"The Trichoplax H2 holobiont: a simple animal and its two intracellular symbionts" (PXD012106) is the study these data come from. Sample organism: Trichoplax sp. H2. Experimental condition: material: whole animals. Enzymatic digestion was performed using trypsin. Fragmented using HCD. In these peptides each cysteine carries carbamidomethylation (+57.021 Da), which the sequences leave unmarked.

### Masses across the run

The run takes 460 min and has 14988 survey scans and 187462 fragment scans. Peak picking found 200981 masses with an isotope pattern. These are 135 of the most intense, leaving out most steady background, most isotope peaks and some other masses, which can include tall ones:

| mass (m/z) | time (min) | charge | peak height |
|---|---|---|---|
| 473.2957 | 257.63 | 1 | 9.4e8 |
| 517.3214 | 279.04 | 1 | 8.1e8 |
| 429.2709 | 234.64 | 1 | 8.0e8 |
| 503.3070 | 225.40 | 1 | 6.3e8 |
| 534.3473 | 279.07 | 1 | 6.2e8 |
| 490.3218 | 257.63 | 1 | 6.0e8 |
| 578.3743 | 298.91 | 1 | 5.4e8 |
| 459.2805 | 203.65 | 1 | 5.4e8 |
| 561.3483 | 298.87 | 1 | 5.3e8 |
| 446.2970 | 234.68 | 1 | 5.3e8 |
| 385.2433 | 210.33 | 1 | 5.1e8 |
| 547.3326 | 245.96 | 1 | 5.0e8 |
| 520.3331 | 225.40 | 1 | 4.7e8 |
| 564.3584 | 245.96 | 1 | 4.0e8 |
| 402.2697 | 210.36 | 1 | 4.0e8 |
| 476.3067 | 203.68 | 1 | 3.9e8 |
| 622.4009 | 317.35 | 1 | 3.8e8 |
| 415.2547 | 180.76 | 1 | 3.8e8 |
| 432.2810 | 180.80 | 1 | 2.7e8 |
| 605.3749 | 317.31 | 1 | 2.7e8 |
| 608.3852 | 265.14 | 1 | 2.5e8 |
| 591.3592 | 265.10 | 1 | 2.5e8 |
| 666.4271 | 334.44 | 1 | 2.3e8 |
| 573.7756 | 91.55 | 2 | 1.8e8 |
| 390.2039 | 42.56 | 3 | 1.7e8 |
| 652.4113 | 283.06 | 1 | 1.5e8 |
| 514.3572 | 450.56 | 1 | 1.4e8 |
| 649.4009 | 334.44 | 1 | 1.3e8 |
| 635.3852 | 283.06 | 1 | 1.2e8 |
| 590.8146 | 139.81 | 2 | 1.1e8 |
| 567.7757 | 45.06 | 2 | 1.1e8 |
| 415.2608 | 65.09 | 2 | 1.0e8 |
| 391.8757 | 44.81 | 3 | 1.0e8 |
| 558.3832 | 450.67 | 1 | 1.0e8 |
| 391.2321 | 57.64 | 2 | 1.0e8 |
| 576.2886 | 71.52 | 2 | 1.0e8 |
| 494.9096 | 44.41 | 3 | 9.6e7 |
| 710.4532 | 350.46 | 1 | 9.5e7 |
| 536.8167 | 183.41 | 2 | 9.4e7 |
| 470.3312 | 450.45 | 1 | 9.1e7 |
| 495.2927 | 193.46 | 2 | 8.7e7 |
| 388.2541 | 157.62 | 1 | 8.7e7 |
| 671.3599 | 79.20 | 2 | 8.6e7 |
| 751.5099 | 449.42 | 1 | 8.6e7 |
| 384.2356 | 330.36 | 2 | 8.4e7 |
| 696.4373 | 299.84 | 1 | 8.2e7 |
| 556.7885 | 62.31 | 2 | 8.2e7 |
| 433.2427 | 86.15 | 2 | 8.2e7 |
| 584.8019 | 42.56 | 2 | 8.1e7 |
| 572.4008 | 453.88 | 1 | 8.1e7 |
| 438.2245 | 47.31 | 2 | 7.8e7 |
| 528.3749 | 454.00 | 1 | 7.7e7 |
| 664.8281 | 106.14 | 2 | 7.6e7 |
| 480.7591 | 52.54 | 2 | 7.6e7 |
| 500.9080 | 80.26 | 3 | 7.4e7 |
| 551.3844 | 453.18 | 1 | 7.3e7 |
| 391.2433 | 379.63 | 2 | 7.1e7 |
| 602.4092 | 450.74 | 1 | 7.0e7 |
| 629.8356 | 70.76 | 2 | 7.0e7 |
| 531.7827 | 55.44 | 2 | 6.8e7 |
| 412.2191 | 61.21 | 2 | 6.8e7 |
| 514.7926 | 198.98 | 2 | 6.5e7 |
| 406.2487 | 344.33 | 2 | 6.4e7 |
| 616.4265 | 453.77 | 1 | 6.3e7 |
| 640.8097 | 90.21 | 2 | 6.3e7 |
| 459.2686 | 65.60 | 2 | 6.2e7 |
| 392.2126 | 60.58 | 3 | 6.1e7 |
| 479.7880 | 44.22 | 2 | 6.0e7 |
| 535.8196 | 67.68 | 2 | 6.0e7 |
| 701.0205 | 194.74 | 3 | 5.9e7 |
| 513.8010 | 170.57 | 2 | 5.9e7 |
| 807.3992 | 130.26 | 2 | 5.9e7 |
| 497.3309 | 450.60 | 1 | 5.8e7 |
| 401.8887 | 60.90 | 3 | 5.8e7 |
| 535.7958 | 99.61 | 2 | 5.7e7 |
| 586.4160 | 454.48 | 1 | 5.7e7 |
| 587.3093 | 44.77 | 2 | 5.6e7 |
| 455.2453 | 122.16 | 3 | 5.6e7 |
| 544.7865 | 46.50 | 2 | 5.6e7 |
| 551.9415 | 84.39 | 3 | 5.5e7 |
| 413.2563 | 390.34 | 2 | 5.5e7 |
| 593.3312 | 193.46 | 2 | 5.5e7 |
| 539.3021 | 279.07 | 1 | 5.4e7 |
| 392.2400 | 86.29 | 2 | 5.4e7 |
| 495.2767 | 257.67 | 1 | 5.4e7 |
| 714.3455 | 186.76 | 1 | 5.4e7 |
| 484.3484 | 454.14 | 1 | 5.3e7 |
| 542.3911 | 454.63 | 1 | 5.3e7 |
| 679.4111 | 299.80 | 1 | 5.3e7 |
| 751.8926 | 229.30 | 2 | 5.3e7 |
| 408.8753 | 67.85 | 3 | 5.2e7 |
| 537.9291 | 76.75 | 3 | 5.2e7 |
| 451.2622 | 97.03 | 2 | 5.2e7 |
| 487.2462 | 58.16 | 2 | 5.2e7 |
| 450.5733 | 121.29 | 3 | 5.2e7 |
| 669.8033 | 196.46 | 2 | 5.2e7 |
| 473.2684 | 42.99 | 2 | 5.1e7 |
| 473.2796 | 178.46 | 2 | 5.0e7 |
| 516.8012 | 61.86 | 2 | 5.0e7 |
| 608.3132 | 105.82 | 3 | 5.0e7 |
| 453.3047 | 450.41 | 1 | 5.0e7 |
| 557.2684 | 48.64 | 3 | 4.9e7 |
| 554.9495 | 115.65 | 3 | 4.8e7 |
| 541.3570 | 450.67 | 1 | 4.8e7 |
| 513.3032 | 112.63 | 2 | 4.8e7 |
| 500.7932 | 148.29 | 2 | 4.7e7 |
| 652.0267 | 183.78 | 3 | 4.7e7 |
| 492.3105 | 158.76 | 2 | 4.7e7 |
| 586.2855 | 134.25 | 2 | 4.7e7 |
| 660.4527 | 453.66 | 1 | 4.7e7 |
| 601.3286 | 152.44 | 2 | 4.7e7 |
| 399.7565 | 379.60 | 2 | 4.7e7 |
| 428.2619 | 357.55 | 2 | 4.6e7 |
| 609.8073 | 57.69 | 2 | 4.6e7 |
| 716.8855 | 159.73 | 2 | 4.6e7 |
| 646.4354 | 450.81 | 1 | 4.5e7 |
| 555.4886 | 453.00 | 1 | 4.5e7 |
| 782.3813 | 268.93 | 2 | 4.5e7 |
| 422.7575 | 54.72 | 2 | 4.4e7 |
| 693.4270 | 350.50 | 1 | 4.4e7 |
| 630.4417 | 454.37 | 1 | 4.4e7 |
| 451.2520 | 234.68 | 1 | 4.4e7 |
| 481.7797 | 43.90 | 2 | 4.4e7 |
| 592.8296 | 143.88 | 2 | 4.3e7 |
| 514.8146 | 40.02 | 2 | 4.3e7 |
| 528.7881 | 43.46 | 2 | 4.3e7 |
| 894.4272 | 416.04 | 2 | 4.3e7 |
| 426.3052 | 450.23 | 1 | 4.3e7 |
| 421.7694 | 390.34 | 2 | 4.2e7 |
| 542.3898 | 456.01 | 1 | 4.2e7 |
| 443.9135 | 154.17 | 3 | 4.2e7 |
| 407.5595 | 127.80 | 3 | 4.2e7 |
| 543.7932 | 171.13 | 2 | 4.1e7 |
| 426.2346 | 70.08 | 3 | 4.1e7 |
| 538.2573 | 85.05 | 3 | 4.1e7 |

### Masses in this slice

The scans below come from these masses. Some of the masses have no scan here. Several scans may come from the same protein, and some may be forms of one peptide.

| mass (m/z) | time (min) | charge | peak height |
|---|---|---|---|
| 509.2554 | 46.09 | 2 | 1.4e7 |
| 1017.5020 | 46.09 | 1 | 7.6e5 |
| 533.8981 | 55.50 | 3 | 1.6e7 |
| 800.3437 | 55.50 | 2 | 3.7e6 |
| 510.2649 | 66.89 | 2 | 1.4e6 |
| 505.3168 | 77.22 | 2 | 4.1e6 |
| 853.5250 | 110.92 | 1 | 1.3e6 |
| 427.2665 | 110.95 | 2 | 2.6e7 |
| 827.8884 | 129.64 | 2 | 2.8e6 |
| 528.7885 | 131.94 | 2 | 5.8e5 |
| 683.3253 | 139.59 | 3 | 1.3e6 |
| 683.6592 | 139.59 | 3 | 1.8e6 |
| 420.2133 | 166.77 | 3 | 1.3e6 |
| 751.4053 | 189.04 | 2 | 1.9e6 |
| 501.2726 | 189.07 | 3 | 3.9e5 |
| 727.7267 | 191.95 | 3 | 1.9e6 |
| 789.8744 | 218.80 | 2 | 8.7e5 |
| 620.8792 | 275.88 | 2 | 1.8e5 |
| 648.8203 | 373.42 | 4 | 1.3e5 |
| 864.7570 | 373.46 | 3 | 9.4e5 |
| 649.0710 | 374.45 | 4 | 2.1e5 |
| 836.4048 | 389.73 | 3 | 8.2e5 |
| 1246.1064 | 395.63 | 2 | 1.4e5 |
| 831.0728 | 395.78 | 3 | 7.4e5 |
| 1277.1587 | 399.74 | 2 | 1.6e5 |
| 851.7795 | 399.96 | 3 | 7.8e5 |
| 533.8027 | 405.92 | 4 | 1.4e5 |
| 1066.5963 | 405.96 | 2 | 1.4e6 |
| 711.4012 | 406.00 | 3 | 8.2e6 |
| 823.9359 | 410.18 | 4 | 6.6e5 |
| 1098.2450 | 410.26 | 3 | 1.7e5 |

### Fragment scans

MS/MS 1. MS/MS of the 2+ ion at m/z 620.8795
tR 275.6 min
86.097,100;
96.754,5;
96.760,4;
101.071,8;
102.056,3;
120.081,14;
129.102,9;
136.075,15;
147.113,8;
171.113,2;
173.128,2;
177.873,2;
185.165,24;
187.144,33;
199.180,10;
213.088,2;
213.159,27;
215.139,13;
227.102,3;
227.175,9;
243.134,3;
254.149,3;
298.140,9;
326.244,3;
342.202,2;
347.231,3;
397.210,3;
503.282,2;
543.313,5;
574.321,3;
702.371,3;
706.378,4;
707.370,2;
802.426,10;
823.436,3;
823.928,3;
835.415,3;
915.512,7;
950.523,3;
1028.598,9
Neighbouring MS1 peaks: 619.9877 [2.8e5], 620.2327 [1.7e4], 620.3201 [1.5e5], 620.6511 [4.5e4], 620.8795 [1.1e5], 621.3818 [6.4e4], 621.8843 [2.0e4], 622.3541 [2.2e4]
Annotated peaks: 86.097 [Imm-L/I], 101.071 [Imm-Q], 129.102 [y1-H2O], 147.113 [y1], 185.165 [a2], 199.180 [IL-CO internal], 213.159 [b2], 227.175 [IL internal], 326.244 [b3], 342.202 [ILD internal], 503.282 [y4], 574.321 [y5], 802.426 [y7], 915.512 [y8], 1028.598 [y9]
Candidate peptides:
#1 IVILDLADIQK (99%)
Source protein: Dehydrogenase/reductase SDR family member 7 (TRIADDRAFT_30118, B3S6T5, Trichoplax adhaerens)

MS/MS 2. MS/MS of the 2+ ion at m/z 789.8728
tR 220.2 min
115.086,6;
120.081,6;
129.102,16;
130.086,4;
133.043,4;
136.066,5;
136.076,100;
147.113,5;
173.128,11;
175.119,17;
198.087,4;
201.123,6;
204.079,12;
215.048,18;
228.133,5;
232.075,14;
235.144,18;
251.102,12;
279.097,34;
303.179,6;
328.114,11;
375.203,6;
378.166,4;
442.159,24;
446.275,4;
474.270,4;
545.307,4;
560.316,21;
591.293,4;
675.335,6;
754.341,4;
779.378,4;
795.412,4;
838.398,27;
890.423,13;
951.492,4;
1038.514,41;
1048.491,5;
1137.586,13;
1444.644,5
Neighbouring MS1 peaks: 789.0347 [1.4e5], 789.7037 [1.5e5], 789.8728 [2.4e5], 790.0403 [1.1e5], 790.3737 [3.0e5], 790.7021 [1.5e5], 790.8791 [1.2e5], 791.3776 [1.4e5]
Annotated peaks: 136.076 [Imm-Y], 173.128 [SL-CO internal], 175.119 [y1], 201.123 [SL internal], 251.102 [a2], 279.097 [b2], 378.166 [DYV internal], 442.159 [b3], 560.316 [y5], 675.335 [y6], 838.398 [y7], 951.492 [y8], 1038.514 [y9], 1137.586 [y10]
Candidate peptides:
#1 YDYVSLYDGNTLR (99%)
Source protein: CUB domain-containing protein (TRIADDRAFT_55983, B3RTN0, Trichoplax adhaerens)

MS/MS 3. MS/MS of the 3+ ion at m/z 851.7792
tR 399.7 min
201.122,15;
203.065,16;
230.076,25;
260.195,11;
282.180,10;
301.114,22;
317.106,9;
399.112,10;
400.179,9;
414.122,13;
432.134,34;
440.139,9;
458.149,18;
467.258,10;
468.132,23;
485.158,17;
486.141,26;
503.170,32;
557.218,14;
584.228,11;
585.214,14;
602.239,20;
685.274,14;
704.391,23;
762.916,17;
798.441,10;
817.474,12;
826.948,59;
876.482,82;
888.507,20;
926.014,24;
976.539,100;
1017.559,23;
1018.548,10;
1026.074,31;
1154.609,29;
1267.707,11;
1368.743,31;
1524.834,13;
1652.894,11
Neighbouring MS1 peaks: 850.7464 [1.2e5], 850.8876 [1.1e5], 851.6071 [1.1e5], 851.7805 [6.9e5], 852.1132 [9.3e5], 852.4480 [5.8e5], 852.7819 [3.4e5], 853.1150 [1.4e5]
Annotated peaks: 201.122 [VT internal], 203.065 [b2], 230.076 [DN internal], 260.195 [y2], 301.114 [NDA internal], 317.106 [b3], 400.179 [NDAV internal], 414.122 [b4-H2O], 432.134 [b4], 485.158 [b5-H2O], 486.141 [b5-NH3], 503.170 [b5], 584.228 [b6-H2O], 585.214 [b6-NH3], 602.239 [b6], 685.274 [b7-H2O], 704.391 [y7], 762.916 [y15++], 798.441 [y16++], 817.474 [y8], 826.948 [y17++], 876.482 [y18++], 888.507 [y9], 926.014 [y19++], 976.539 [y20++], 1017.559 [y10], 1026.074 [y21++], 1154.609 [y11], 1267.707 [y12], 1368.743 [y13], 1524.834 [y15], 1652.894 [y17]
Candidate peptides:
#1 SDNDAVTVVGAGVTLHEAISAANTLK (99%)
Source protein: Transketolase (TRIADDRAFT_37809, B3S0U4, Trichoplax adhaerens)

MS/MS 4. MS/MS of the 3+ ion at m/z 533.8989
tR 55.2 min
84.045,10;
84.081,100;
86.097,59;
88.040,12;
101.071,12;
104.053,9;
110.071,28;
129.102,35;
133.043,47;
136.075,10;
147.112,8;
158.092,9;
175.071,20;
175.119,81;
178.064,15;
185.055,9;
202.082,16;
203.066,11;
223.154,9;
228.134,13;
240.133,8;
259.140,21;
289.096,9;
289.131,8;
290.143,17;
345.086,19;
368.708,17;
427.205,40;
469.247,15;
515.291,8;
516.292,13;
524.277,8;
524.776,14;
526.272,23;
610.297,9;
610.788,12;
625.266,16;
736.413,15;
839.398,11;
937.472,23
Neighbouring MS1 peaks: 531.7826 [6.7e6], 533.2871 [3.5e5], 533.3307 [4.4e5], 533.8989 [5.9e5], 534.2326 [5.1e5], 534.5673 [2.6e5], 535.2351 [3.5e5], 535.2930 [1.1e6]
Annotated peaks: 84.045 [Imm-Q-NH3], 86.097 [Imm-L/I], 88.040 [a1], 101.071 [Imm-Q], 110.071 [Imm-H], 133.043 [Imm-C(cam)], 158.092 [y1-NH3], 175.071 [a2], 175.119 [y1], 185.055 [b2-H2O], 202.082 [SGG internal], 203.066 [b2], 289.096 [CQ internal], 290.143 [y2], 345.086 [b3-H2O], 368.708 [y6++], 427.205 [y3], 469.247 [y9++], 526.272 [y4], 610.297 [y12-H2O++], 610.788 [y12-NH3++], 736.413 [y6]
Candidate peptides:
#1 DSCQGDSGGPLVHDR (99%)
Source protein: CUB domain-containing protein (TRIADDRAFT_55983, B3RTN0, Trichoplax adhaerens)

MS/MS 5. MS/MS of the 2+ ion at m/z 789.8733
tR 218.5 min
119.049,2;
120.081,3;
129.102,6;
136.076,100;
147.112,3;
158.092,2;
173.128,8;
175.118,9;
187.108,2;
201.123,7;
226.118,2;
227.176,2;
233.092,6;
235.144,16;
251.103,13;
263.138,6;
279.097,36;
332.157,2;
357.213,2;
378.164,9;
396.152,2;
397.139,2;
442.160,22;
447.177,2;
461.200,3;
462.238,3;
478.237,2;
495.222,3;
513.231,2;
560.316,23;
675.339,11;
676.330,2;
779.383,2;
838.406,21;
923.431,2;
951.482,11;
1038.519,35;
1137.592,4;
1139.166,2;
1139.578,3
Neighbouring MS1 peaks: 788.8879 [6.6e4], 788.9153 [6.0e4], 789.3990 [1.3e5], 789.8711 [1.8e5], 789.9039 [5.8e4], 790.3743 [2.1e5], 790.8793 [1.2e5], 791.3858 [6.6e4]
Same precursor as scan 2, but 2 min earlier. Shared peaks include that scan's b3, y1, y5, y6, y7, y8, y9 and y10.
Annotated peaks: 136.076 [Imm-Y], 158.092 [y1-NH3], 173.128 [SL-CO internal], 175.118 [y1], 187.108 [VS internal], 201.123 [SL internal], 235.144 [YV-CO internal], 251.103 [a2], 263.138 [YV internal], 279.097 [b2], 378.164 [DYV internal], 442.160 [b3], 560.316 [y5], 675.339 [y6], 838.406 [y7], 951.482 [y8], 1038.519 [y9], 1137.592 [y10]
Candidate peptides:
#1 YDYVSLYDGNTLR (99%)
Source protein: CUB domain-containing protein (TRIADDRAFT_55983, B3RTN0, Trichoplax adhaerens)

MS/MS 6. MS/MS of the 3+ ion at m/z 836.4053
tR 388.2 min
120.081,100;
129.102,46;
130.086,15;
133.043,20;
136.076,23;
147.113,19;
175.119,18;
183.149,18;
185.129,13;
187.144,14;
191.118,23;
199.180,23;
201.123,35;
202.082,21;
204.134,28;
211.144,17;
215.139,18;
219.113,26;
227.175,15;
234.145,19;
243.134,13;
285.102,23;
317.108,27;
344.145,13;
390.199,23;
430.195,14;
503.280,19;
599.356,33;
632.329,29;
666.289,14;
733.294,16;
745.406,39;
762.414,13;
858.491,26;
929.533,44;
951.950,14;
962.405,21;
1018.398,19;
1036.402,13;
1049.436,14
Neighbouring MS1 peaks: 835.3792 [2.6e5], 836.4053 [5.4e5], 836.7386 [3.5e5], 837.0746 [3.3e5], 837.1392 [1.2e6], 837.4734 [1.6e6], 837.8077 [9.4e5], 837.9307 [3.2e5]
Annotated peaks: 129.102 [y1-H2O], 130.086 [y1-NH3], 136.076 [Imm-Y], 147.113 [y1], 285.102 [b2], 317.108 [SND internal], 390.199 [y3], 430.195 [LSND internal], 503.280 [y4], 632.329 [y5], 733.294 [b13++], 745.406 [y6], 858.491 [y7], 929.533 [y8], 1018.398 [b9-H2O], 1036.402 [b9]
Candidate peptides:
#1 M(ox)HPSYDTSTLSNDIAIIELNEK (90%)
Source protein: CUB domain-containing protein (TRIADDRAFT_55983, B3RTN0, Trichoplax adhaerens)

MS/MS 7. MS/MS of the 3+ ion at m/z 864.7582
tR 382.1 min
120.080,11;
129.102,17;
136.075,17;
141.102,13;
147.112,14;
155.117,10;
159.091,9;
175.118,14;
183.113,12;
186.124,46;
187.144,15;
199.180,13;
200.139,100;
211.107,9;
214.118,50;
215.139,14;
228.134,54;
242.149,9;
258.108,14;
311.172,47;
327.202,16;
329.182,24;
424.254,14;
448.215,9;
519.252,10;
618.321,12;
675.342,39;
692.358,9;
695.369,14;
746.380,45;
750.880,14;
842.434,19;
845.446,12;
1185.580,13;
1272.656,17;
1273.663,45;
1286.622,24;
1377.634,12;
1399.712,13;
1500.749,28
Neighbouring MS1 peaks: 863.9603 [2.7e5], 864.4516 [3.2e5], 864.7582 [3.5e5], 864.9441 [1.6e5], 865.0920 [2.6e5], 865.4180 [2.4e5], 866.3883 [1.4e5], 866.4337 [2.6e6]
Annotated peaks: 136.075 [Imm-Y], 175.118 [y1], 199.180 [a2], 228.134 [GGL internal], 242.149 [AVA internal], 258.108 [GEA internal], 327.202 [VAGV internal], 448.215 [y4], 519.252 [y5], 618.321 [y6], 675.342 [y7], 746.380 [y8], 845.446 [y9], 1272.656 [y14], 1377.634 [b12]
Candidate peptides:
#1 IITVEDHYYEGGLGEAVAGVASGER (90%)
Source protein: Transketolase (TRIADDRAFT_37809, B3S0U4, Trichoplax adhaerens)

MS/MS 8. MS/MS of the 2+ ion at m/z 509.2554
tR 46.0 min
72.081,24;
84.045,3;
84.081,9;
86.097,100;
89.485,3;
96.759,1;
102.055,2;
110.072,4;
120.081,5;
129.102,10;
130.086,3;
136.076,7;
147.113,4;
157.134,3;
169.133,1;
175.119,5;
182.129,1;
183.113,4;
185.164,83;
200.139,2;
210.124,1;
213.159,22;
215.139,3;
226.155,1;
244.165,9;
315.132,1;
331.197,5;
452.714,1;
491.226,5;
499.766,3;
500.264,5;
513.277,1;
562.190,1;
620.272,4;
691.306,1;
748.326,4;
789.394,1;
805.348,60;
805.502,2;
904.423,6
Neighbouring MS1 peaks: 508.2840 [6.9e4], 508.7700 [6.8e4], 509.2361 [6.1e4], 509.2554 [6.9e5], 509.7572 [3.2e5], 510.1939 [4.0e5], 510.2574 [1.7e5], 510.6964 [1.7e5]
Annotated peaks: 72.081 [Imm-V], 84.045 [Imm-E-H2O], 84.081 [Imm-K-NH3], 86.097 [Imm-L/I], 102.055 [Imm-E], 129.102 [y1-H2O], 130.086 [y1-NH3], 147.113 [y1], 185.164 [a2], 213.159 [b2], 226.155 [y2-H2O], 244.165 [y2], 315.132 [GGAE internal], 331.197 [y3], 452.714 [y9++], 491.226 [y4], 620.272 [y5], 691.306 [y6], 748.326 [y7], 805.348 [y8], 904.423 [y9]
Candidate peptides:
#1 IVGGAECSPK (99%)
Source protein: CUB domain-containing protein (TRIADDRAFT_55983, B3RTN0, Trichoplax adhaerens)

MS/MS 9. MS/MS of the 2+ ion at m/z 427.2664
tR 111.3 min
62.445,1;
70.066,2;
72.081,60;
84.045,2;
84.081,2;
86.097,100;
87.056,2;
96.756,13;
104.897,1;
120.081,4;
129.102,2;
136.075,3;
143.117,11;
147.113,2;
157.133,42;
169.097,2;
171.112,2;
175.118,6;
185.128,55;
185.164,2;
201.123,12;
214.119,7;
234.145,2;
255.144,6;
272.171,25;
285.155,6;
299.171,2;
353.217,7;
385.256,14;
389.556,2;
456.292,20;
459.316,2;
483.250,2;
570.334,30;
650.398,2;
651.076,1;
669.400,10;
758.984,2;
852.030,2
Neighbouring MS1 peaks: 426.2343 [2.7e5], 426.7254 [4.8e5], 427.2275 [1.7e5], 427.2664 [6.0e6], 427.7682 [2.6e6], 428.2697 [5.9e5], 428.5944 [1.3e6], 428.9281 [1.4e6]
Annotated peaks: 70.066 [Imm-P], 72.081 [Imm-V], 86.097 [Imm-L/I], 87.056 [Imm-N], 143.117 [AV-CO internal], 157.133 [a2], 171.112 [AV internal], 175.118 [y1], 185.128 [b2], 214.119 [VN internal], 255.144 [y2-NH3], 272.171 [y2], 285.155 [AVN internal], 299.171 [NAI internal], 385.256 [y3], 456.292 [y4], 570.334 [y5], 669.400 [y6]
Candidate peptides:
#1 LAVNAIPR (99%)
Source protein: Transketolase (TRIADDRAFT_37809, B3S0U4, Trichoplax adhaerens)

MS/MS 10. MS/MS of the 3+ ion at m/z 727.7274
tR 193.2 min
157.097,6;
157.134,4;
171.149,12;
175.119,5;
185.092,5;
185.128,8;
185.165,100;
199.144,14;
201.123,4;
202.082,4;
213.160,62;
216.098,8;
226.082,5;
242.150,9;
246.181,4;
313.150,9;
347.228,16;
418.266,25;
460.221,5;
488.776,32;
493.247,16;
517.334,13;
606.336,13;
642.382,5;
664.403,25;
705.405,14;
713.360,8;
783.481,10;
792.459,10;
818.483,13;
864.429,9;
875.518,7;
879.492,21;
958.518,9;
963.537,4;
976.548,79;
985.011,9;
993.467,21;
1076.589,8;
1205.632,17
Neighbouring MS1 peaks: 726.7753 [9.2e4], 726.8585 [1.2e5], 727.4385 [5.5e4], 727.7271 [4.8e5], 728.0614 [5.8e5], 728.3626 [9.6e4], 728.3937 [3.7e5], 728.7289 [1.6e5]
Annotated peaks: 157.097 [PS-CO internal], 185.092 [PS internal], 185.165 [a2], 201.123 [y4-NH3++], 202.082 [SN internal], 213.160 [b2], 216.098 [SQ internal], 242.150 [LGA internal], 246.181 [y2], 313.150 [PSQ internal], 347.228 [y3], 418.266 [y4], 460.221 [PSQF internal], 488.776 [y9++], 517.334 [y5], 664.403 [y6], 705.405 [b7], 792.459 [y7], 818.483 [b8], 875.518 [b9], 879.492 [y8], 976.548 [y9], 985.011 [y19++], 1076.589 [b11], 1205.632 [b12]
Candidate peptides:
#1 IVLGAHNIGSNEPSQFVATVK (99%)
Source protein: CUB domain-containing protein (TRIADDRAFT_55983, B3RTN0, Trichoplax adhaerens)

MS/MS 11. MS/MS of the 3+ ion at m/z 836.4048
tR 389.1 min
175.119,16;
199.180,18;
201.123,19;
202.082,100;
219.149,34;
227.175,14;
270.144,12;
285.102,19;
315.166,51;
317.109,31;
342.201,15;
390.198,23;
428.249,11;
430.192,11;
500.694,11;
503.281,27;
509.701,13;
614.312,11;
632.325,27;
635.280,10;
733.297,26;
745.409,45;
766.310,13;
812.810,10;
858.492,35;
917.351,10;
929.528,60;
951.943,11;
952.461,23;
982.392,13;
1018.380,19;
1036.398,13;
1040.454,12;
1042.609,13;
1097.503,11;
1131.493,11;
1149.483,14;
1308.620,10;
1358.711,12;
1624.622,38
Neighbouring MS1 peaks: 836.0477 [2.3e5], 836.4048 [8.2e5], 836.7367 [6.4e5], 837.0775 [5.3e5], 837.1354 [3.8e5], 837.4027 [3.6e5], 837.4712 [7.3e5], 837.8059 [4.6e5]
The same precursor as scan 6. Recurring here: that scan's b9, b13++, y3, y4, y5, y6, y7 and y8.
Annotated peaks: 199.180 [II-CO internal], 201.123 [LS internal], 227.175 [II internal], 285.102 [b2], 317.109 [SND internal], 390.198 [y3], 430.192 [LSND internal], 503.281 [y4], 509.701 [b9-H2O++], 614.312 [y5-H2O], 632.325 [y5], 733.297 [b13++], 745.409 [y6], 858.492 [y7], 917.351 [b8-H2O], 929.528 [y8], 1036.398 [b9], 1042.609 [y9], 1149.483 [b10], 1358.711 [y12]
Candidate peptides:
#1 M(ox)HPSYDTSTLSNDIAIIELNEK (90%)
Source protein: CUB domain-containing protein (TRIADDRAFT_55983, B3RTN0, Trichoplax adhaerens)
Probable second peptide in the scan: SNIILDVKPWDDETDMAEMER, 3+, precursor 836.39. Ions: 175.119 [y1], 202.082 [b2], 315.166 [b3], 428.249 [b4], 635.280 [y5], 982.392 [y8], 1624.622 [y13]

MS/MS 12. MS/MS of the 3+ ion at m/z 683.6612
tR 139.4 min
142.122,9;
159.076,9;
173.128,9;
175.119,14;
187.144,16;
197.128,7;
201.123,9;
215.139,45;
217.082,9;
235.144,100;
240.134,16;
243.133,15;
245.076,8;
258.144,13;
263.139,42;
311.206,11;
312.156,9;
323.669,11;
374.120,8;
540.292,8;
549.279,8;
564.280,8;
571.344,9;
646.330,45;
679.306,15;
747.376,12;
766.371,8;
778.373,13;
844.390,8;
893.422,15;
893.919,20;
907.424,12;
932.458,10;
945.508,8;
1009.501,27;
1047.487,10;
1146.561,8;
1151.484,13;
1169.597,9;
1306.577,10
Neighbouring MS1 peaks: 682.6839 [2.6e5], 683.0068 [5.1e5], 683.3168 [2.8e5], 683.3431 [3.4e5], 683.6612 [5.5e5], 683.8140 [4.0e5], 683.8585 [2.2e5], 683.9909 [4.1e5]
Annotated peaks: 173.128 [VT-CO internal], 175.119 [y1], 201.123 [VT internal], 235.144 [a2], 263.139 [b2], 323.669 [y5++], 549.279 [y4], 646.330 [y5], 747.376 [y6], 844.390 [b16++], 893.422 [y16++], 893.919 [y16++ iso1], 932.458 [y8], 1047.487 [y9], 1146.561 [y10], 1306.577 [y11]
Candidate peptides:
#1 YVVTAAHCVDGQTPTSWR picked at isotope +1 (99%)
Source protein: CUB domain-containing protein (TRIADDRAFT_55983, B3RTN0, Trichoplax adhaerens)

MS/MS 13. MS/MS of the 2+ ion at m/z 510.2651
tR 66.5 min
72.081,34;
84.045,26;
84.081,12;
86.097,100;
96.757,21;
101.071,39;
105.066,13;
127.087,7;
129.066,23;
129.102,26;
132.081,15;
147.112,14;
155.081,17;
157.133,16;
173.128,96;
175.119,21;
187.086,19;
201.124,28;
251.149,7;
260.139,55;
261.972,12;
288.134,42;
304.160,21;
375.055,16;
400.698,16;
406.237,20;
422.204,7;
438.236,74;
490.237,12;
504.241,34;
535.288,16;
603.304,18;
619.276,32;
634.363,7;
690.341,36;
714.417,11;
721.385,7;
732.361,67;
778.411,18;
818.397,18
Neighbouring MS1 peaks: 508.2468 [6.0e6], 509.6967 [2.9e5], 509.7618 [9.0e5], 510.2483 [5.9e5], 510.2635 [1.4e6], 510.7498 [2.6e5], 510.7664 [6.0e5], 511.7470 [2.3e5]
Annotated peaks: 72.081 [Imm-V], 84.045 [Imm-Q-NH3], 84.081 [Imm-K-NH3], 86.097 [Imm-L/I], 101.071 [Imm-Q], 129.102 [y1-H2O], 147.112 [y1], 406.237 [y8-CH4SO++], 422.204 [y3], 438.236 [y8++], 535.288 [y4], 634.363 [y5], 714.417 [y7-CH4SO], 721.385 [y6], 778.411 [y7]
Candidate peptides:
#1 SGPGSVLM(ox)QK (99%)
Source protein: Transketolase (TRIADDRAFT_37809, B3S0U4, Trichoplax adhaerens)

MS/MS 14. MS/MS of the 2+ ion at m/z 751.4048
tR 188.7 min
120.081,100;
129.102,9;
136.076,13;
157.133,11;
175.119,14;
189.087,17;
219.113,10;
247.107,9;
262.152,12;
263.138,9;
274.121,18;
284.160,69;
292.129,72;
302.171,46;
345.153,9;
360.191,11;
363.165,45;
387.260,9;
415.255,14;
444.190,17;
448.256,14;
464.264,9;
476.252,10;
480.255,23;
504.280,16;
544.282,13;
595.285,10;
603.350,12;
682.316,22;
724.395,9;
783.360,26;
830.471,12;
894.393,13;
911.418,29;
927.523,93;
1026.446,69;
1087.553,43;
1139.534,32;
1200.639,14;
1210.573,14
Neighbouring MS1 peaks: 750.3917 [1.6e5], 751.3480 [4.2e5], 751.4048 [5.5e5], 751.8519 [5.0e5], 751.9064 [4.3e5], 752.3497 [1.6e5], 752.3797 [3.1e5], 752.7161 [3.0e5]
Annotated peaks: 129.102 [y1-H2O], 189.087 [b2], 284.160 [b3-H2O], 302.171 [b3], 387.260 [a4], 415.255 [b4], 464.264 [y10++], 504.280 [y5], 544.282 [y11++], 603.350 [y6], 830.471 [y9], 927.523 [y10], 1087.553 [y11], 1200.639 [y12]
Candidate peptides:
#1 TSIICPGAVVSNVGK (99%)
Source protein: Dehydrogenase/reductase SDR family member 7 (TRIADDRAFT_30118, B3S6T5, Trichoplax adhaerens)
Probable second peptide in the scan: SGFALDQTSDFASR, 2+, precursor 751.35. Ions: 175.119 [y1], 262.152 [y2], 292.129 [b3], 363.165 [b4], 476.252 [b5], 480.255 [y4], 595.285 [y5], 682.316 [y6], 783.360 [y7], 911.418 [y8], 1026.446 [y9], 1139.534 [y10], 1210.573 [y11]

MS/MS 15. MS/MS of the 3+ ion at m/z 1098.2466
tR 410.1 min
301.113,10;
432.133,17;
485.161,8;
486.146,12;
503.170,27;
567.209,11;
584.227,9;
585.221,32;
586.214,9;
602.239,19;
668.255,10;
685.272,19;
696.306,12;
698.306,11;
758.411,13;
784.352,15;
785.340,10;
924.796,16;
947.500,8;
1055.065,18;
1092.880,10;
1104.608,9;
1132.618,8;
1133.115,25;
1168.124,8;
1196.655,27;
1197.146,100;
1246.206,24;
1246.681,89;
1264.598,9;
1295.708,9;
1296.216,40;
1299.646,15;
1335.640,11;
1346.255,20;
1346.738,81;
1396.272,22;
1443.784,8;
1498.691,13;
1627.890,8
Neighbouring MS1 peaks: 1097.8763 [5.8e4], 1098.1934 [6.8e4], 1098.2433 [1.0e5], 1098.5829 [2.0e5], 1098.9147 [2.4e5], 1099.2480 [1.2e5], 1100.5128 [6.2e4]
Relative to scan 3, this peptide measures about 739.40 Da heavier. The peaks in common include scan 3's b4, b5 and b6. Shifted by that mass, divided by the ion's charge: scan 3's y7 to 1443.784 (y14 here), y9 to 1627.890 (y16 here), y15++ to 1132.618 (y22++ here), y16++ to 1168.124 (y23++ here), y17++ to 1196.655 (y24++ here).
Annotated peaks: 301.113 [NDA internal], 432.133 [b4], 485.161 [b5-H2O], 486.146 [b5-NH3], 503.170 [b5], 584.227 [b6-H2O], 585.221 [b6-NH3], 602.239 [b6], 685.272 [b7-H2O], 758.411 [y7], 784.352 [b8-H2O], 785.340 [b8-NH3], 947.500 [y18++], 1132.618 [y22++], 1168.124 [y23++], 1196.655 [y24++], 1295.708 [y26++], 1346.255 [y27++], 1443.784 [y14], 1627.890 [y16]
Candidate peptides:
#1 SDNDAVTVVGAGVTLHEAISAANTLKGEGINIR (90%)
Source protein: Transketolase (TRIADDRAFT_37809, B3S0U4, Trichoplax adhaerens)

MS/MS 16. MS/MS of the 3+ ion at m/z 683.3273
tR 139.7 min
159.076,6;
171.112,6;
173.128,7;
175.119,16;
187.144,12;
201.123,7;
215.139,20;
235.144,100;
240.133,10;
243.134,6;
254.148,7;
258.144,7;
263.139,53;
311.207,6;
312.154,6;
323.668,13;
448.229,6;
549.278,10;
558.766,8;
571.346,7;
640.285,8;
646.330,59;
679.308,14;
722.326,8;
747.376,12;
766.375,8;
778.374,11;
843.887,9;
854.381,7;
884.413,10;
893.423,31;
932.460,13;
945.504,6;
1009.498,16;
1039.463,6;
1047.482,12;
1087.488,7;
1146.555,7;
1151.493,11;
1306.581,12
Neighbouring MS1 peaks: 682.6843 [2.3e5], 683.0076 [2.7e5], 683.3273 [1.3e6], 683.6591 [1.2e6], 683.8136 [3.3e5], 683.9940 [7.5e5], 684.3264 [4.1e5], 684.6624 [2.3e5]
Annotated peaks: 173.128 [VT-CO internal], 175.119 [y1], 201.123 [VT internal], 235.144 [a2], 263.139 [b2], 323.668 [y5++], 448.229 [y3], 549.278 [y4], 558.766 [b10++], 646.330 [y5], 722.326 [y12++], 747.376 [y6], 843.887 [y15++], 884.413 [b8-H2O], 893.423 [y16++], 932.460 [y8], 1047.482 [y9], 1146.555 [y10], 1306.581 [y11]
Candidate peptides:
#1 YVVTAAHCVDGQTPTSWR (99%)
Source protein: CUB domain-containing protein (TRIADDRAFT_55983, B3RTN0, Trichoplax adhaerens)

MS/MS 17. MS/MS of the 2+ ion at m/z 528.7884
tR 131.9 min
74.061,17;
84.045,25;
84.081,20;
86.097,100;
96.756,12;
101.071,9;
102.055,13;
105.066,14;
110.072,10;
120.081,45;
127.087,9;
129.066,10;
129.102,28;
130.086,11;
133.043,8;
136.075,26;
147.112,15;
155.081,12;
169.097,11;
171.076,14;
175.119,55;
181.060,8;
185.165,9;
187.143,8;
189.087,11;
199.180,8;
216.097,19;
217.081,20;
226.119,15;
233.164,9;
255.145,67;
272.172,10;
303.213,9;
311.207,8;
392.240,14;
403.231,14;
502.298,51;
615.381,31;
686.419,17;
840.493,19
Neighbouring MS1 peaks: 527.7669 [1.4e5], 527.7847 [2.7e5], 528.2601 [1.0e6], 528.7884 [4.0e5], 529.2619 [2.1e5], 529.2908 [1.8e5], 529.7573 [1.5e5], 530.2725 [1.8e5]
Annotated peaks: 74.061 [a1], 86.097 [Imm-L/I], 127.087 [GP-CO internal], 155.081 [GP internal], 169.097 [PA internal], 175.119 [y1], 189.087 [a2], 217.081 [b2], 226.119 [GPA internal], 392.240 [y7++], 403.231 [y3], 502.298 [y4], 615.381 [y5], 686.419 [y6], 840.493 [y8]
Candidate peptides:
#1 TDGPAIVIDR (99%)
Source protein: Rab-like protein 6 (TRIADDRAFT_63653, B3RP63, Trichoplax adhaerens)

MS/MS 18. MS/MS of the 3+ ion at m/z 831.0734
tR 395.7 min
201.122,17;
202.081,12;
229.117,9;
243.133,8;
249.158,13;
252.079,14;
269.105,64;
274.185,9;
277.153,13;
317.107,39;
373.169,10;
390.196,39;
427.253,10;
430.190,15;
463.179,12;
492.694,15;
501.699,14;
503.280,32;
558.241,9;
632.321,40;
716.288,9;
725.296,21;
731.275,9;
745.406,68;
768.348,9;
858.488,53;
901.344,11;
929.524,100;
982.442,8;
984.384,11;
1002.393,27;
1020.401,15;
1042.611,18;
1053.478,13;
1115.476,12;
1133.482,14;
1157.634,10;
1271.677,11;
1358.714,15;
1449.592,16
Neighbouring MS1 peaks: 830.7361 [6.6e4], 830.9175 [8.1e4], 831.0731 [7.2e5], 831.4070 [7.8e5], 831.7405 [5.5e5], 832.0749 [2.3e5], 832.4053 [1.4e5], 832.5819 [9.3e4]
Against scan 11, this peptide measures about 15.99 Da lighter. Recurring here: scan 11's y3, y4, y5, y6, y7, y8, y9 and y12. Shifted by that mass, divided by the ion's charge: that scan's b2 to 269.105, b9 to 1020.401, b10 to 1133.482, b13++ to 725.296.
Annotated peaks: 201.122 [LS internal], 202.081 [SN internal], 229.117 [DI internal], 243.133 [IE internal], 269.105 [b2], 317.107 [SND internal], 373.169 [y3-NH3], 390.196 [y3], 427.253 [AIIE internal], 430.190 [LSND internal], 463.179 [PSYD internal], 501.699 [b9-H2O++], 503.280 [y4], 558.241 [b10-H2O++], 632.321 [y5], 716.288 [b13-H2O++], 725.296 [b13++], 731.275 [b6], 745.406 [y6], 858.488 [y7], 901.344 [b8-H2O], 929.524 [y8], 1002.393 [b9-H2O], 1020.401 [b9], 1042.611 [y9], 1115.476 [b10-H2O], 1133.482 [b10], 1157.634 [y10], 1271.677 [y11], 1358.714 [y12], 1449.592 [b13]
Candidate peptides:
#1 MHPSYDTSTLSNDIAIIELNEK (99%)
Source protein: CUB domain-containing protein (TRIADDRAFT_55983, B3RTN0, Trichoplax adhaerens)

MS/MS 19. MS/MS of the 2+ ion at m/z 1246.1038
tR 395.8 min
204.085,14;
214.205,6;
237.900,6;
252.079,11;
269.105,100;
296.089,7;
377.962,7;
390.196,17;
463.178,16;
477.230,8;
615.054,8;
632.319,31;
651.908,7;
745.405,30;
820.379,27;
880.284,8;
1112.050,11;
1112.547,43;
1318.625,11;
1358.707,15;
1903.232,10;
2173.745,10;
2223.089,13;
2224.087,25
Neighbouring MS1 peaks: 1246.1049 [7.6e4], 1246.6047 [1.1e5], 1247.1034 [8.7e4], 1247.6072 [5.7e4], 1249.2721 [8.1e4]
Same neutral mass as scan 18, in a different charge state and at about the same time. The peaks in common include that scan's b2, y3, y5, y6 and y12.
Annotated peaks: 269.105 [b2], 390.196 [y3], 463.178 [PSYD internal], 632.319 [y5], 745.405 [y6], 1112.050 [y20++], 1358.707 [y12], 2223.089 [y20], 2224.087 [y20 iso1]
Candidate peptides:
#1 MHPSYDTSTLSNDIAIIELNEK (60%)
#2 anything else (40%)
Source protein: CUB domain-containing protein (TRIADDRAFT_55983, B3RTN0, Trichoplax adhaerens), if the peptide is right

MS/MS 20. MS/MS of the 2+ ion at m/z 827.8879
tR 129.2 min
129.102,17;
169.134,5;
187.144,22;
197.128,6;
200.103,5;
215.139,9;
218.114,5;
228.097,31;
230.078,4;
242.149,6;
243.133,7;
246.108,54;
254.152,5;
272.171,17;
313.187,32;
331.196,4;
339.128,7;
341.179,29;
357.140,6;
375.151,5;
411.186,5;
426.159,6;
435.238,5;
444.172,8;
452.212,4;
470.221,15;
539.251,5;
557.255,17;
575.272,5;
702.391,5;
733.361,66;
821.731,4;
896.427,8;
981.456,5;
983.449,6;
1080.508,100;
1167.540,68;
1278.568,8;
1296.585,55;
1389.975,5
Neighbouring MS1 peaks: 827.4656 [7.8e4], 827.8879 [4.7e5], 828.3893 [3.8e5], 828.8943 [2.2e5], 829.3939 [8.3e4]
Annotated peaks: 187.144 [TI-CO internal], 197.128 [TI-H2O internal], 215.139 [TI internal], 218.114 [a3], 228.097 [b3-H2O], 243.133 [IE internal], 246.108 [b3], 272.171 [y2], 341.179 [b4-H2O], 435.238 [y3], 470.221 [b5-H2O], 557.255 [b6-H2O], 575.272 [b6], 733.361 [y6], 896.427 [y7], 983.449 [y8], 1080.508 [y9], 1167.540 [y10], 1278.568 [y11-H2O], 1296.585 [y11]
Candidate peptides:
#1 SGTIESPSYPSNYPR (99%)
Source protein: CUB domain-containing protein (TRIADDRAFT_55983, B3RTN0, Trichoplax adhaerens)

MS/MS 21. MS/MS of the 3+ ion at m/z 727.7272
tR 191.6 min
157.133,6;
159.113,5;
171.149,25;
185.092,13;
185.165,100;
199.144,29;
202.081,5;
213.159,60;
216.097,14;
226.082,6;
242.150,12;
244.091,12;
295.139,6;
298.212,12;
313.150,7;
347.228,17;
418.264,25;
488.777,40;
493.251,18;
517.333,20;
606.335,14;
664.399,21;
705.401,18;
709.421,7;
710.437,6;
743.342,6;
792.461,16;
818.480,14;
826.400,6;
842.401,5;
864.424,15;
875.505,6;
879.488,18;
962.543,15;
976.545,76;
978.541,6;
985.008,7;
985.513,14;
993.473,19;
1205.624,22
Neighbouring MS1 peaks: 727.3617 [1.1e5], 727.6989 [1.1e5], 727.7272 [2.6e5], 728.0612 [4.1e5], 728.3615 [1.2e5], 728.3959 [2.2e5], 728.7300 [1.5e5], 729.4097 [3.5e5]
The same precursor as scan 10, but 2 min earlier. The peaks in common include scan 10's y4, y5, y6, y7, y8, y9, y9++ and y19++.
Annotated peaks: 185.092 [PS internal], 185.165 [a2], 202.081 [SN internal], 213.159 [b2], 216.097 [SQ internal], 226.082 [NE-H2O internal], 242.150 [LGA internal], 244.091 [NE internal], 295.139 [PSQ-H2O internal], 313.150 [PSQ internal], 347.228 [y3], 418.264 [y4], 488.777 [y9++], 517.333 [y5], 664.399 [y6], 705.401 [b7], 792.461 [y7], 818.480 [b8], 864.424 [y16++], 875.505 [b9], 879.488 [y8], 962.543 [b10], 976.545 [y9], 985.008 [y19++], 985.513 [y19++ iso1], 1205.624 [b12]
Candidate peptides:
#1 IVLGAHNIGSNEPSQFVATVK (99%)
Source protein: CUB domain-containing protein (TRIADDRAFT_55983, B3RTN0, Trichoplax adhaerens)

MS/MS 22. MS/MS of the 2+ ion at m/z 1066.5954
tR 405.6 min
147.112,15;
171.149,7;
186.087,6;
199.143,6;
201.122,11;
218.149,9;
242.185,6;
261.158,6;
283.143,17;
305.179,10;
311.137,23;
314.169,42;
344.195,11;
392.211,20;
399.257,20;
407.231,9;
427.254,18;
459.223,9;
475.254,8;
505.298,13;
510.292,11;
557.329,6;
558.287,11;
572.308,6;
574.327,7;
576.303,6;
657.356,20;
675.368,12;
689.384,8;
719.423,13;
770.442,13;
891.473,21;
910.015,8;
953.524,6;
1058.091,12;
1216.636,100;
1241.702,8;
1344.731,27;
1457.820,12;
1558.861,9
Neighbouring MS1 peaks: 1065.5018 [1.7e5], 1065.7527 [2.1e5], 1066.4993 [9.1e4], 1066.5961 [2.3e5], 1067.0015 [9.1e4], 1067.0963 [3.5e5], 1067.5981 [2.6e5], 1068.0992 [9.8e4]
Annotated peaks: 147.112 [y1], 171.149 [a2], 199.143 [b2], 201.122 [y2-NH3], 218.149 [y2], 242.185 [LK internal], 261.158 [IF internal], 305.179 [y3], 314.169 [b3], 392.211 [y4], 399.257 [a4], 427.254 [b4], 475.254 [VDIF internal], 505.298 [y5], 574.327 [b5], 657.356 [b6-H2O], 675.368 [b6], 719.423 [y7], 770.442 [b7-H2O], 891.473 [y9], 910.015 [y17++], 1058.091 [precursor-NH3++], 1216.636 [y12], 1241.702 [b11], 1344.731 [y13], 1457.820 [y14], 1558.861 [y15]
Candidate peptides:
#1 VVDIFTLKPIDGDTILSSAK (99%)
Source protein: Transketolase (TRIADDRAFT_37809, B3S0U4, Trichoplax adhaerens)

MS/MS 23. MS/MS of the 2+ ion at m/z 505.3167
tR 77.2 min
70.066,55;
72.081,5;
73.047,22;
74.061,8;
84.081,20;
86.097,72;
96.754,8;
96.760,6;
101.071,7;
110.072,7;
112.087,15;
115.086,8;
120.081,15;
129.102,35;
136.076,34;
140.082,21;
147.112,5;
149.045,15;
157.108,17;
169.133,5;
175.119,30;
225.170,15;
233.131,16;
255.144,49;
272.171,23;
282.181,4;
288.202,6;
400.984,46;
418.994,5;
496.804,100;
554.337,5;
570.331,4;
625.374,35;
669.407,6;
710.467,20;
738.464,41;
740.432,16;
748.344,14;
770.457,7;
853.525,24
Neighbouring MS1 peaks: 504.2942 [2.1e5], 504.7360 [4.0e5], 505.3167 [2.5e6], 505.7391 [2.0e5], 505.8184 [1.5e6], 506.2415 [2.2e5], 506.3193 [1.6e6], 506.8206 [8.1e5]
Against scan 9, this peptide measures about 156.10 Da heavier. The peaks in common include scan 9's y1, y2, y5 and y6.
Annotated peaks: 70.066 [Imm-P], 72.081 [Imm-V], 86.097 [Imm-L/I], 112.087 [Imm-R-NH3], 157.108 [y1-H2O], 175.119 [y1], 255.144 [y2-NH3], 272.171 [y2], 282.181 [AIP internal], 496.804 [precursor-NH3++], 554.337 [b5], 570.331 [y5], 625.374 [b6], 669.407 [y6], 710.467 [a7], 738.464 [b7], 740.432 [y7], 853.525 [y8]
Candidate peptides:
#1 RLAVNAIPR (99%)
Source protein: Transketolase (TRIADDRAFT_37809, B3S0U4, Trichoplax adhaerens)

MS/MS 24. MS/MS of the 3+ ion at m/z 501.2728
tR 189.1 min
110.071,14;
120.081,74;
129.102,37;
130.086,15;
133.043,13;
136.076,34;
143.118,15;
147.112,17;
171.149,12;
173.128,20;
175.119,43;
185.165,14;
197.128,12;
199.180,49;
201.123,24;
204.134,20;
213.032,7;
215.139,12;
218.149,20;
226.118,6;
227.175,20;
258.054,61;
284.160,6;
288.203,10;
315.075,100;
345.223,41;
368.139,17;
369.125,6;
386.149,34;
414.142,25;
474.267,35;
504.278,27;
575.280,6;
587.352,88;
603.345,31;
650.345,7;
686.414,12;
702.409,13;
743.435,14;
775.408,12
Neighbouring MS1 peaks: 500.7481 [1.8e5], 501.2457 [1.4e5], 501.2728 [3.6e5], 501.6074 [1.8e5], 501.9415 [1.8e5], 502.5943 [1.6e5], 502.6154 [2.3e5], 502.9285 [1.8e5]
Annotated peaks: 129.102 [y1-H2O], 130.086 [y1-NH3], 133.043 [Imm-C(cam)], 147.112 [y1], 204.134 [y2], 284.160 [b3-H2O], 504.278 [y5], 575.280 [b5], 603.345 [y6], 702.409 [y7]
Candidate peptides:
#1 TSIICPGAVVSNVGK (90%)
Source protein: Dehydrogenase/reductase SDR family member 7 (TRIADDRAFT_30118, B3S6T5, Trichoplax adhaerens)

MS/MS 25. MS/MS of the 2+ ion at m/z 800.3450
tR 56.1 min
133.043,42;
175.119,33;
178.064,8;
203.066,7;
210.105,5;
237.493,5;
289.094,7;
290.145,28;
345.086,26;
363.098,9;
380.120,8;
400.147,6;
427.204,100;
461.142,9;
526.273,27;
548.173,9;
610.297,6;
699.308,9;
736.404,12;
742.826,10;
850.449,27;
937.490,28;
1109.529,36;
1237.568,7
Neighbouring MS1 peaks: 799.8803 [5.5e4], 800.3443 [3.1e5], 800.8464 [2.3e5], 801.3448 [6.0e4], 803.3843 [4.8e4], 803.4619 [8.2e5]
Same neutral mass as scan 4, in a different charge state. The peaks in common include scan 4's b2, y1, y2, y3, y4 and y6.
Annotated peaks: 133.043 [Imm-C(cam)], 175.119 [y1], 203.066 [b2], 289.094 [CQ internal], 290.145 [y2], 345.086 [b3-H2O], 363.098 [b3], 427.204 [y3], 461.142 [CQGD internal], 526.273 [y4], 548.173 [b5], 610.297 [y12-H2O++], 699.308 [y13++], 736.404 [y6], 742.826 [y14++], 850.449 [y8], 937.490 [y9], 1109.529 [y11]
Candidate peptides:
#1 DSCQGDSGGPLVHDR (99%)
Source protein: CUB domain-containing protein (TRIADDRAFT_55983, B3RTN0, Trichoplax adhaerens)

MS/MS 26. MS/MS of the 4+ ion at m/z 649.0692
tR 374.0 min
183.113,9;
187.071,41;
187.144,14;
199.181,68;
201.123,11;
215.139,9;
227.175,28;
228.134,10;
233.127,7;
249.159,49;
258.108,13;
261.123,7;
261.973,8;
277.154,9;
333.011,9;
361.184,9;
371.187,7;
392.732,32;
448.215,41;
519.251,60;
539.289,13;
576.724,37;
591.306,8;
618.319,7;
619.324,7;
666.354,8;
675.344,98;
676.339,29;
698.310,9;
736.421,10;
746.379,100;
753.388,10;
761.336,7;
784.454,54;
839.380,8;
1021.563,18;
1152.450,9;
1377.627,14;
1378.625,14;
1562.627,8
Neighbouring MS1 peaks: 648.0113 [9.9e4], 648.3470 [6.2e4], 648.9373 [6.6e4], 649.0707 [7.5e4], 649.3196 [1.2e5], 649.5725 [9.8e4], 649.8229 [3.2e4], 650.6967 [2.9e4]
Annotated peaks: 183.113 [TV-H2O internal], 187.071 [EG internal], 187.144 [IT-CO internal], 199.181 [a2], 201.123 [TV internal], 215.139 [IT internal], 227.175 [b2], 228.134 [GGL internal], 258.108 [GEA internal], 361.184 [y3], 448.215 [y4], 519.251 [y5], 618.319 [y6], 619.324 [y6 iso1], 675.344 [y7], 746.379 [y8], 1377.627 [b12], 1378.625 [b12 iso1]
Candidate peptides:
#1 IITVEDHYYEGGLGEAVAGVASGER picked at isotope +1 (90%)
Source protein: Transketolase (TRIADDRAFT_37809, B3S0U4, Trichoplax adhaerens)

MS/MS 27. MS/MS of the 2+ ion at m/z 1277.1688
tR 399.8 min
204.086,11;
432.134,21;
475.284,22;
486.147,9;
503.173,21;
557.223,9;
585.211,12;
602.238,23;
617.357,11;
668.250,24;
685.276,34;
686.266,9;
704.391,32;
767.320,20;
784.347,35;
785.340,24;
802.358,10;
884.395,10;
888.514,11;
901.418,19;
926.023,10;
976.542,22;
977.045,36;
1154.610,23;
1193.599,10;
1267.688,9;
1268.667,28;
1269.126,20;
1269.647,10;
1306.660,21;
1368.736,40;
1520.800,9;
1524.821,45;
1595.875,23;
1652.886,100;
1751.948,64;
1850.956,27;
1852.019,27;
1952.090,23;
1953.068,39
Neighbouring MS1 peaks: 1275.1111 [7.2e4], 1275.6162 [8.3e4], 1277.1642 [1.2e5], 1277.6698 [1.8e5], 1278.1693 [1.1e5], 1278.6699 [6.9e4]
Same neutral mass as scan 3, in a different charge state and at about the same time. Shared peaks include scan 3's y9, y11, y12, y13, y15, y17, y19++ and y20++.
Annotated peaks: 432.134 [b4], 475.284 [y4], 486.147 [b5-NH3], 503.173 [b5], 585.211 [b6-NH3], 602.238 [b6], 617.357 [y6], 685.276 [b7-H2O], 686.266 [b7-NH3], 704.391 [y7], 784.347 [b8-H2O], 785.340 [b8-NH3], 802.358 [b8], 884.395 [b9-NH3], 888.514 [y9], 901.418 [b9], 926.023 [y19++], 976.542 [y20++], 977.045 [y20++ iso1], 1154.610 [y11], 1267.688 [y12], 1268.667 [precursor-NH3++], 1368.736 [y13], 1524.821 [y15], 1595.875 [y16], 1652.886 [y17], 1751.948 [y18], 1952.090 [y20]
Candidate peptides:
#1 SDNDAVTVVGAGVTLHEAISAANTLK (90%)
Source protein: Transketolase (TRIADDRAFT_37809, B3S0U4, Trichoplax adhaerens)

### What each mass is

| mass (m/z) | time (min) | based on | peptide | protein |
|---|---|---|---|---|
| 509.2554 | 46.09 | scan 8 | IVGGAECSPK | CUB domain-containing protein (B3RTN0) |
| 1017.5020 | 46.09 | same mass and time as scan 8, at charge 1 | IVGGAECSPK | CUB domain-containing protein (B3RTN0) |
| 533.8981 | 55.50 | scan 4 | DSCQGDSGGPLVHDR | CUB domain-containing protein (B3RTN0) |
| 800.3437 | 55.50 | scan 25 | DSCQGDSGGPLVHDR | CUB domain-containing protein (B3RTN0) |
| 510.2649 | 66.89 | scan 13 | SGPGSVLM(ox)QK | Transketolase (B3S0U4) |
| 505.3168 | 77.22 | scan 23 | RLAVNAIPR | Transketolase (B3S0U4) |
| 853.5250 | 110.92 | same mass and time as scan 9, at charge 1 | LAVNAIPR | Transketolase (B3S0U4) |
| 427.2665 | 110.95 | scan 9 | LAVNAIPR | Transketolase (B3S0U4) |
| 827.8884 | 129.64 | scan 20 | SGTIESPSYPSNYPR | CUB domain-containing protein (B3RTN0) |
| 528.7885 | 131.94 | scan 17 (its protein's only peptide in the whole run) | TDGPAIVIDR | Rab-like protein 6 (B3RP63) (rests on one peptide) |
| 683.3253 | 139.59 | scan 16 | YVVTAAHCVDGQTPTSWR | CUB domain-containing protein (B3RTN0) |
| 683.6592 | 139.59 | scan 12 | YVVTAAHCVDGQTPTSWR picked at isotope +1 | CUB domain-containing protein (B3RTN0) |
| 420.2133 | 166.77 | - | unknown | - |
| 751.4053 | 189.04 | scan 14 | TSIICPGAVVSNVGK | Dehydrogenase/reductase SDR family member 7 (B3S6T5) |
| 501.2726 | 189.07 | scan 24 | TSIICPGAVVSNVGK | Dehydrogenase/reductase SDR family member 7 (B3S6T5) |
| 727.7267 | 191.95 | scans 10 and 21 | IVLGAHNIGSNEPSQFVATVK | CUB domain-containing protein (B3RTN0) |
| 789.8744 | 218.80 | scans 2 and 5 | YDYVSLYDGNTLR | CUB domain-containing protein (B3RTN0) |
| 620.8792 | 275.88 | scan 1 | IVILDLADIQK | Dehydrogenase/reductase SDR family member 7 (B3S6T5) |
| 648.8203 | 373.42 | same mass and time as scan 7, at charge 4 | IITVEDHYYEGGLGEAVAGVASGER | Transketolase (B3S0U4) |
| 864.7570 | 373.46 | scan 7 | IITVEDHYYEGGLGEAVAGVASGER | Transketolase (B3S0U4) |
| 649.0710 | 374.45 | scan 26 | IITVEDHYYEGGLGEAVAGVASGER picked at isotope +1 | Transketolase (B3S0U4) |
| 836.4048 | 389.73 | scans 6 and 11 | M(ox)HPSYDTSTLSNDIAIIELNEK | CUB domain-containing protein (B3RTN0) |
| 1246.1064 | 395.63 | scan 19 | MHPSYDTSTLSNDIAIIELNEK (uncertain) | CUB domain-containing protein (B3RTN0), if the peptide is right |
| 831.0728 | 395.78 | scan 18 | MHPSYDTSTLSNDIAIIELNEK | CUB domain-containing protein (B3RTN0) |
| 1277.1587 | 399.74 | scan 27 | SDNDAVTVVGAGVTLHEAISAANTLK | Transketolase (B3S0U4) |
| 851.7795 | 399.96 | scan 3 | SDNDAVTVVGAGVTLHEAISAANTLK | Transketolase (B3S0U4) |
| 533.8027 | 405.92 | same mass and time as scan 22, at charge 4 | VVDIFTLKPIDGDTILSSAK | Transketolase (B3S0U4) |
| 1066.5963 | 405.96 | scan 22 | VVDIFTLKPIDGDTILSSAK | Transketolase (B3S0U4) |
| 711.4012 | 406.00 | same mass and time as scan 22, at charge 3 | VVDIFTLKPIDGDTILSSAK | Transketolase (B3S0U4) |
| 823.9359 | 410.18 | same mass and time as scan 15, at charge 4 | SDNDAVTVVGAGVTLHEAISAANTLKGEGINIR | Transketolase (B3S0U4) |
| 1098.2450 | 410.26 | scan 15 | SDNDAVTVVGAGVTLHEAISAANTLKGEGINIR | Transketolase (B3S0U4) |

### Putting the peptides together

- Scans 1, 14 and 24: 2 peptides of Dehydrogenase/reductase SDR family member 7 (TRIADDRAFT_30118, B3S6T5, Trichoplax adhaerens). These scans cover residues 99-109 and 223-237 of its 303 residues.
- Scans 2, 4, 5, 6, 8, 10, 11, 12, 16, 18, 20, 21 and 25: 7 peptides of CUB domain-containing protein (TRIADDRAFT_55983, B3RTN0, Trichoplax adhaerens). These scans cover residues 36-50, 83-95, 173-182, 209-247, 251-272 and 351-365 of its 408 residues. Scan 19 may belong here too.
- Scans 3, 7, 9, 13, 15, 22, 23, 26 and 27: 7 peptides of Transketolase (TRIADDRAFT_37809, B3S0U4, Trichoplax adhaerens). These scans cover residues 501-553, 559-583 and 589-607 of its 624 residues.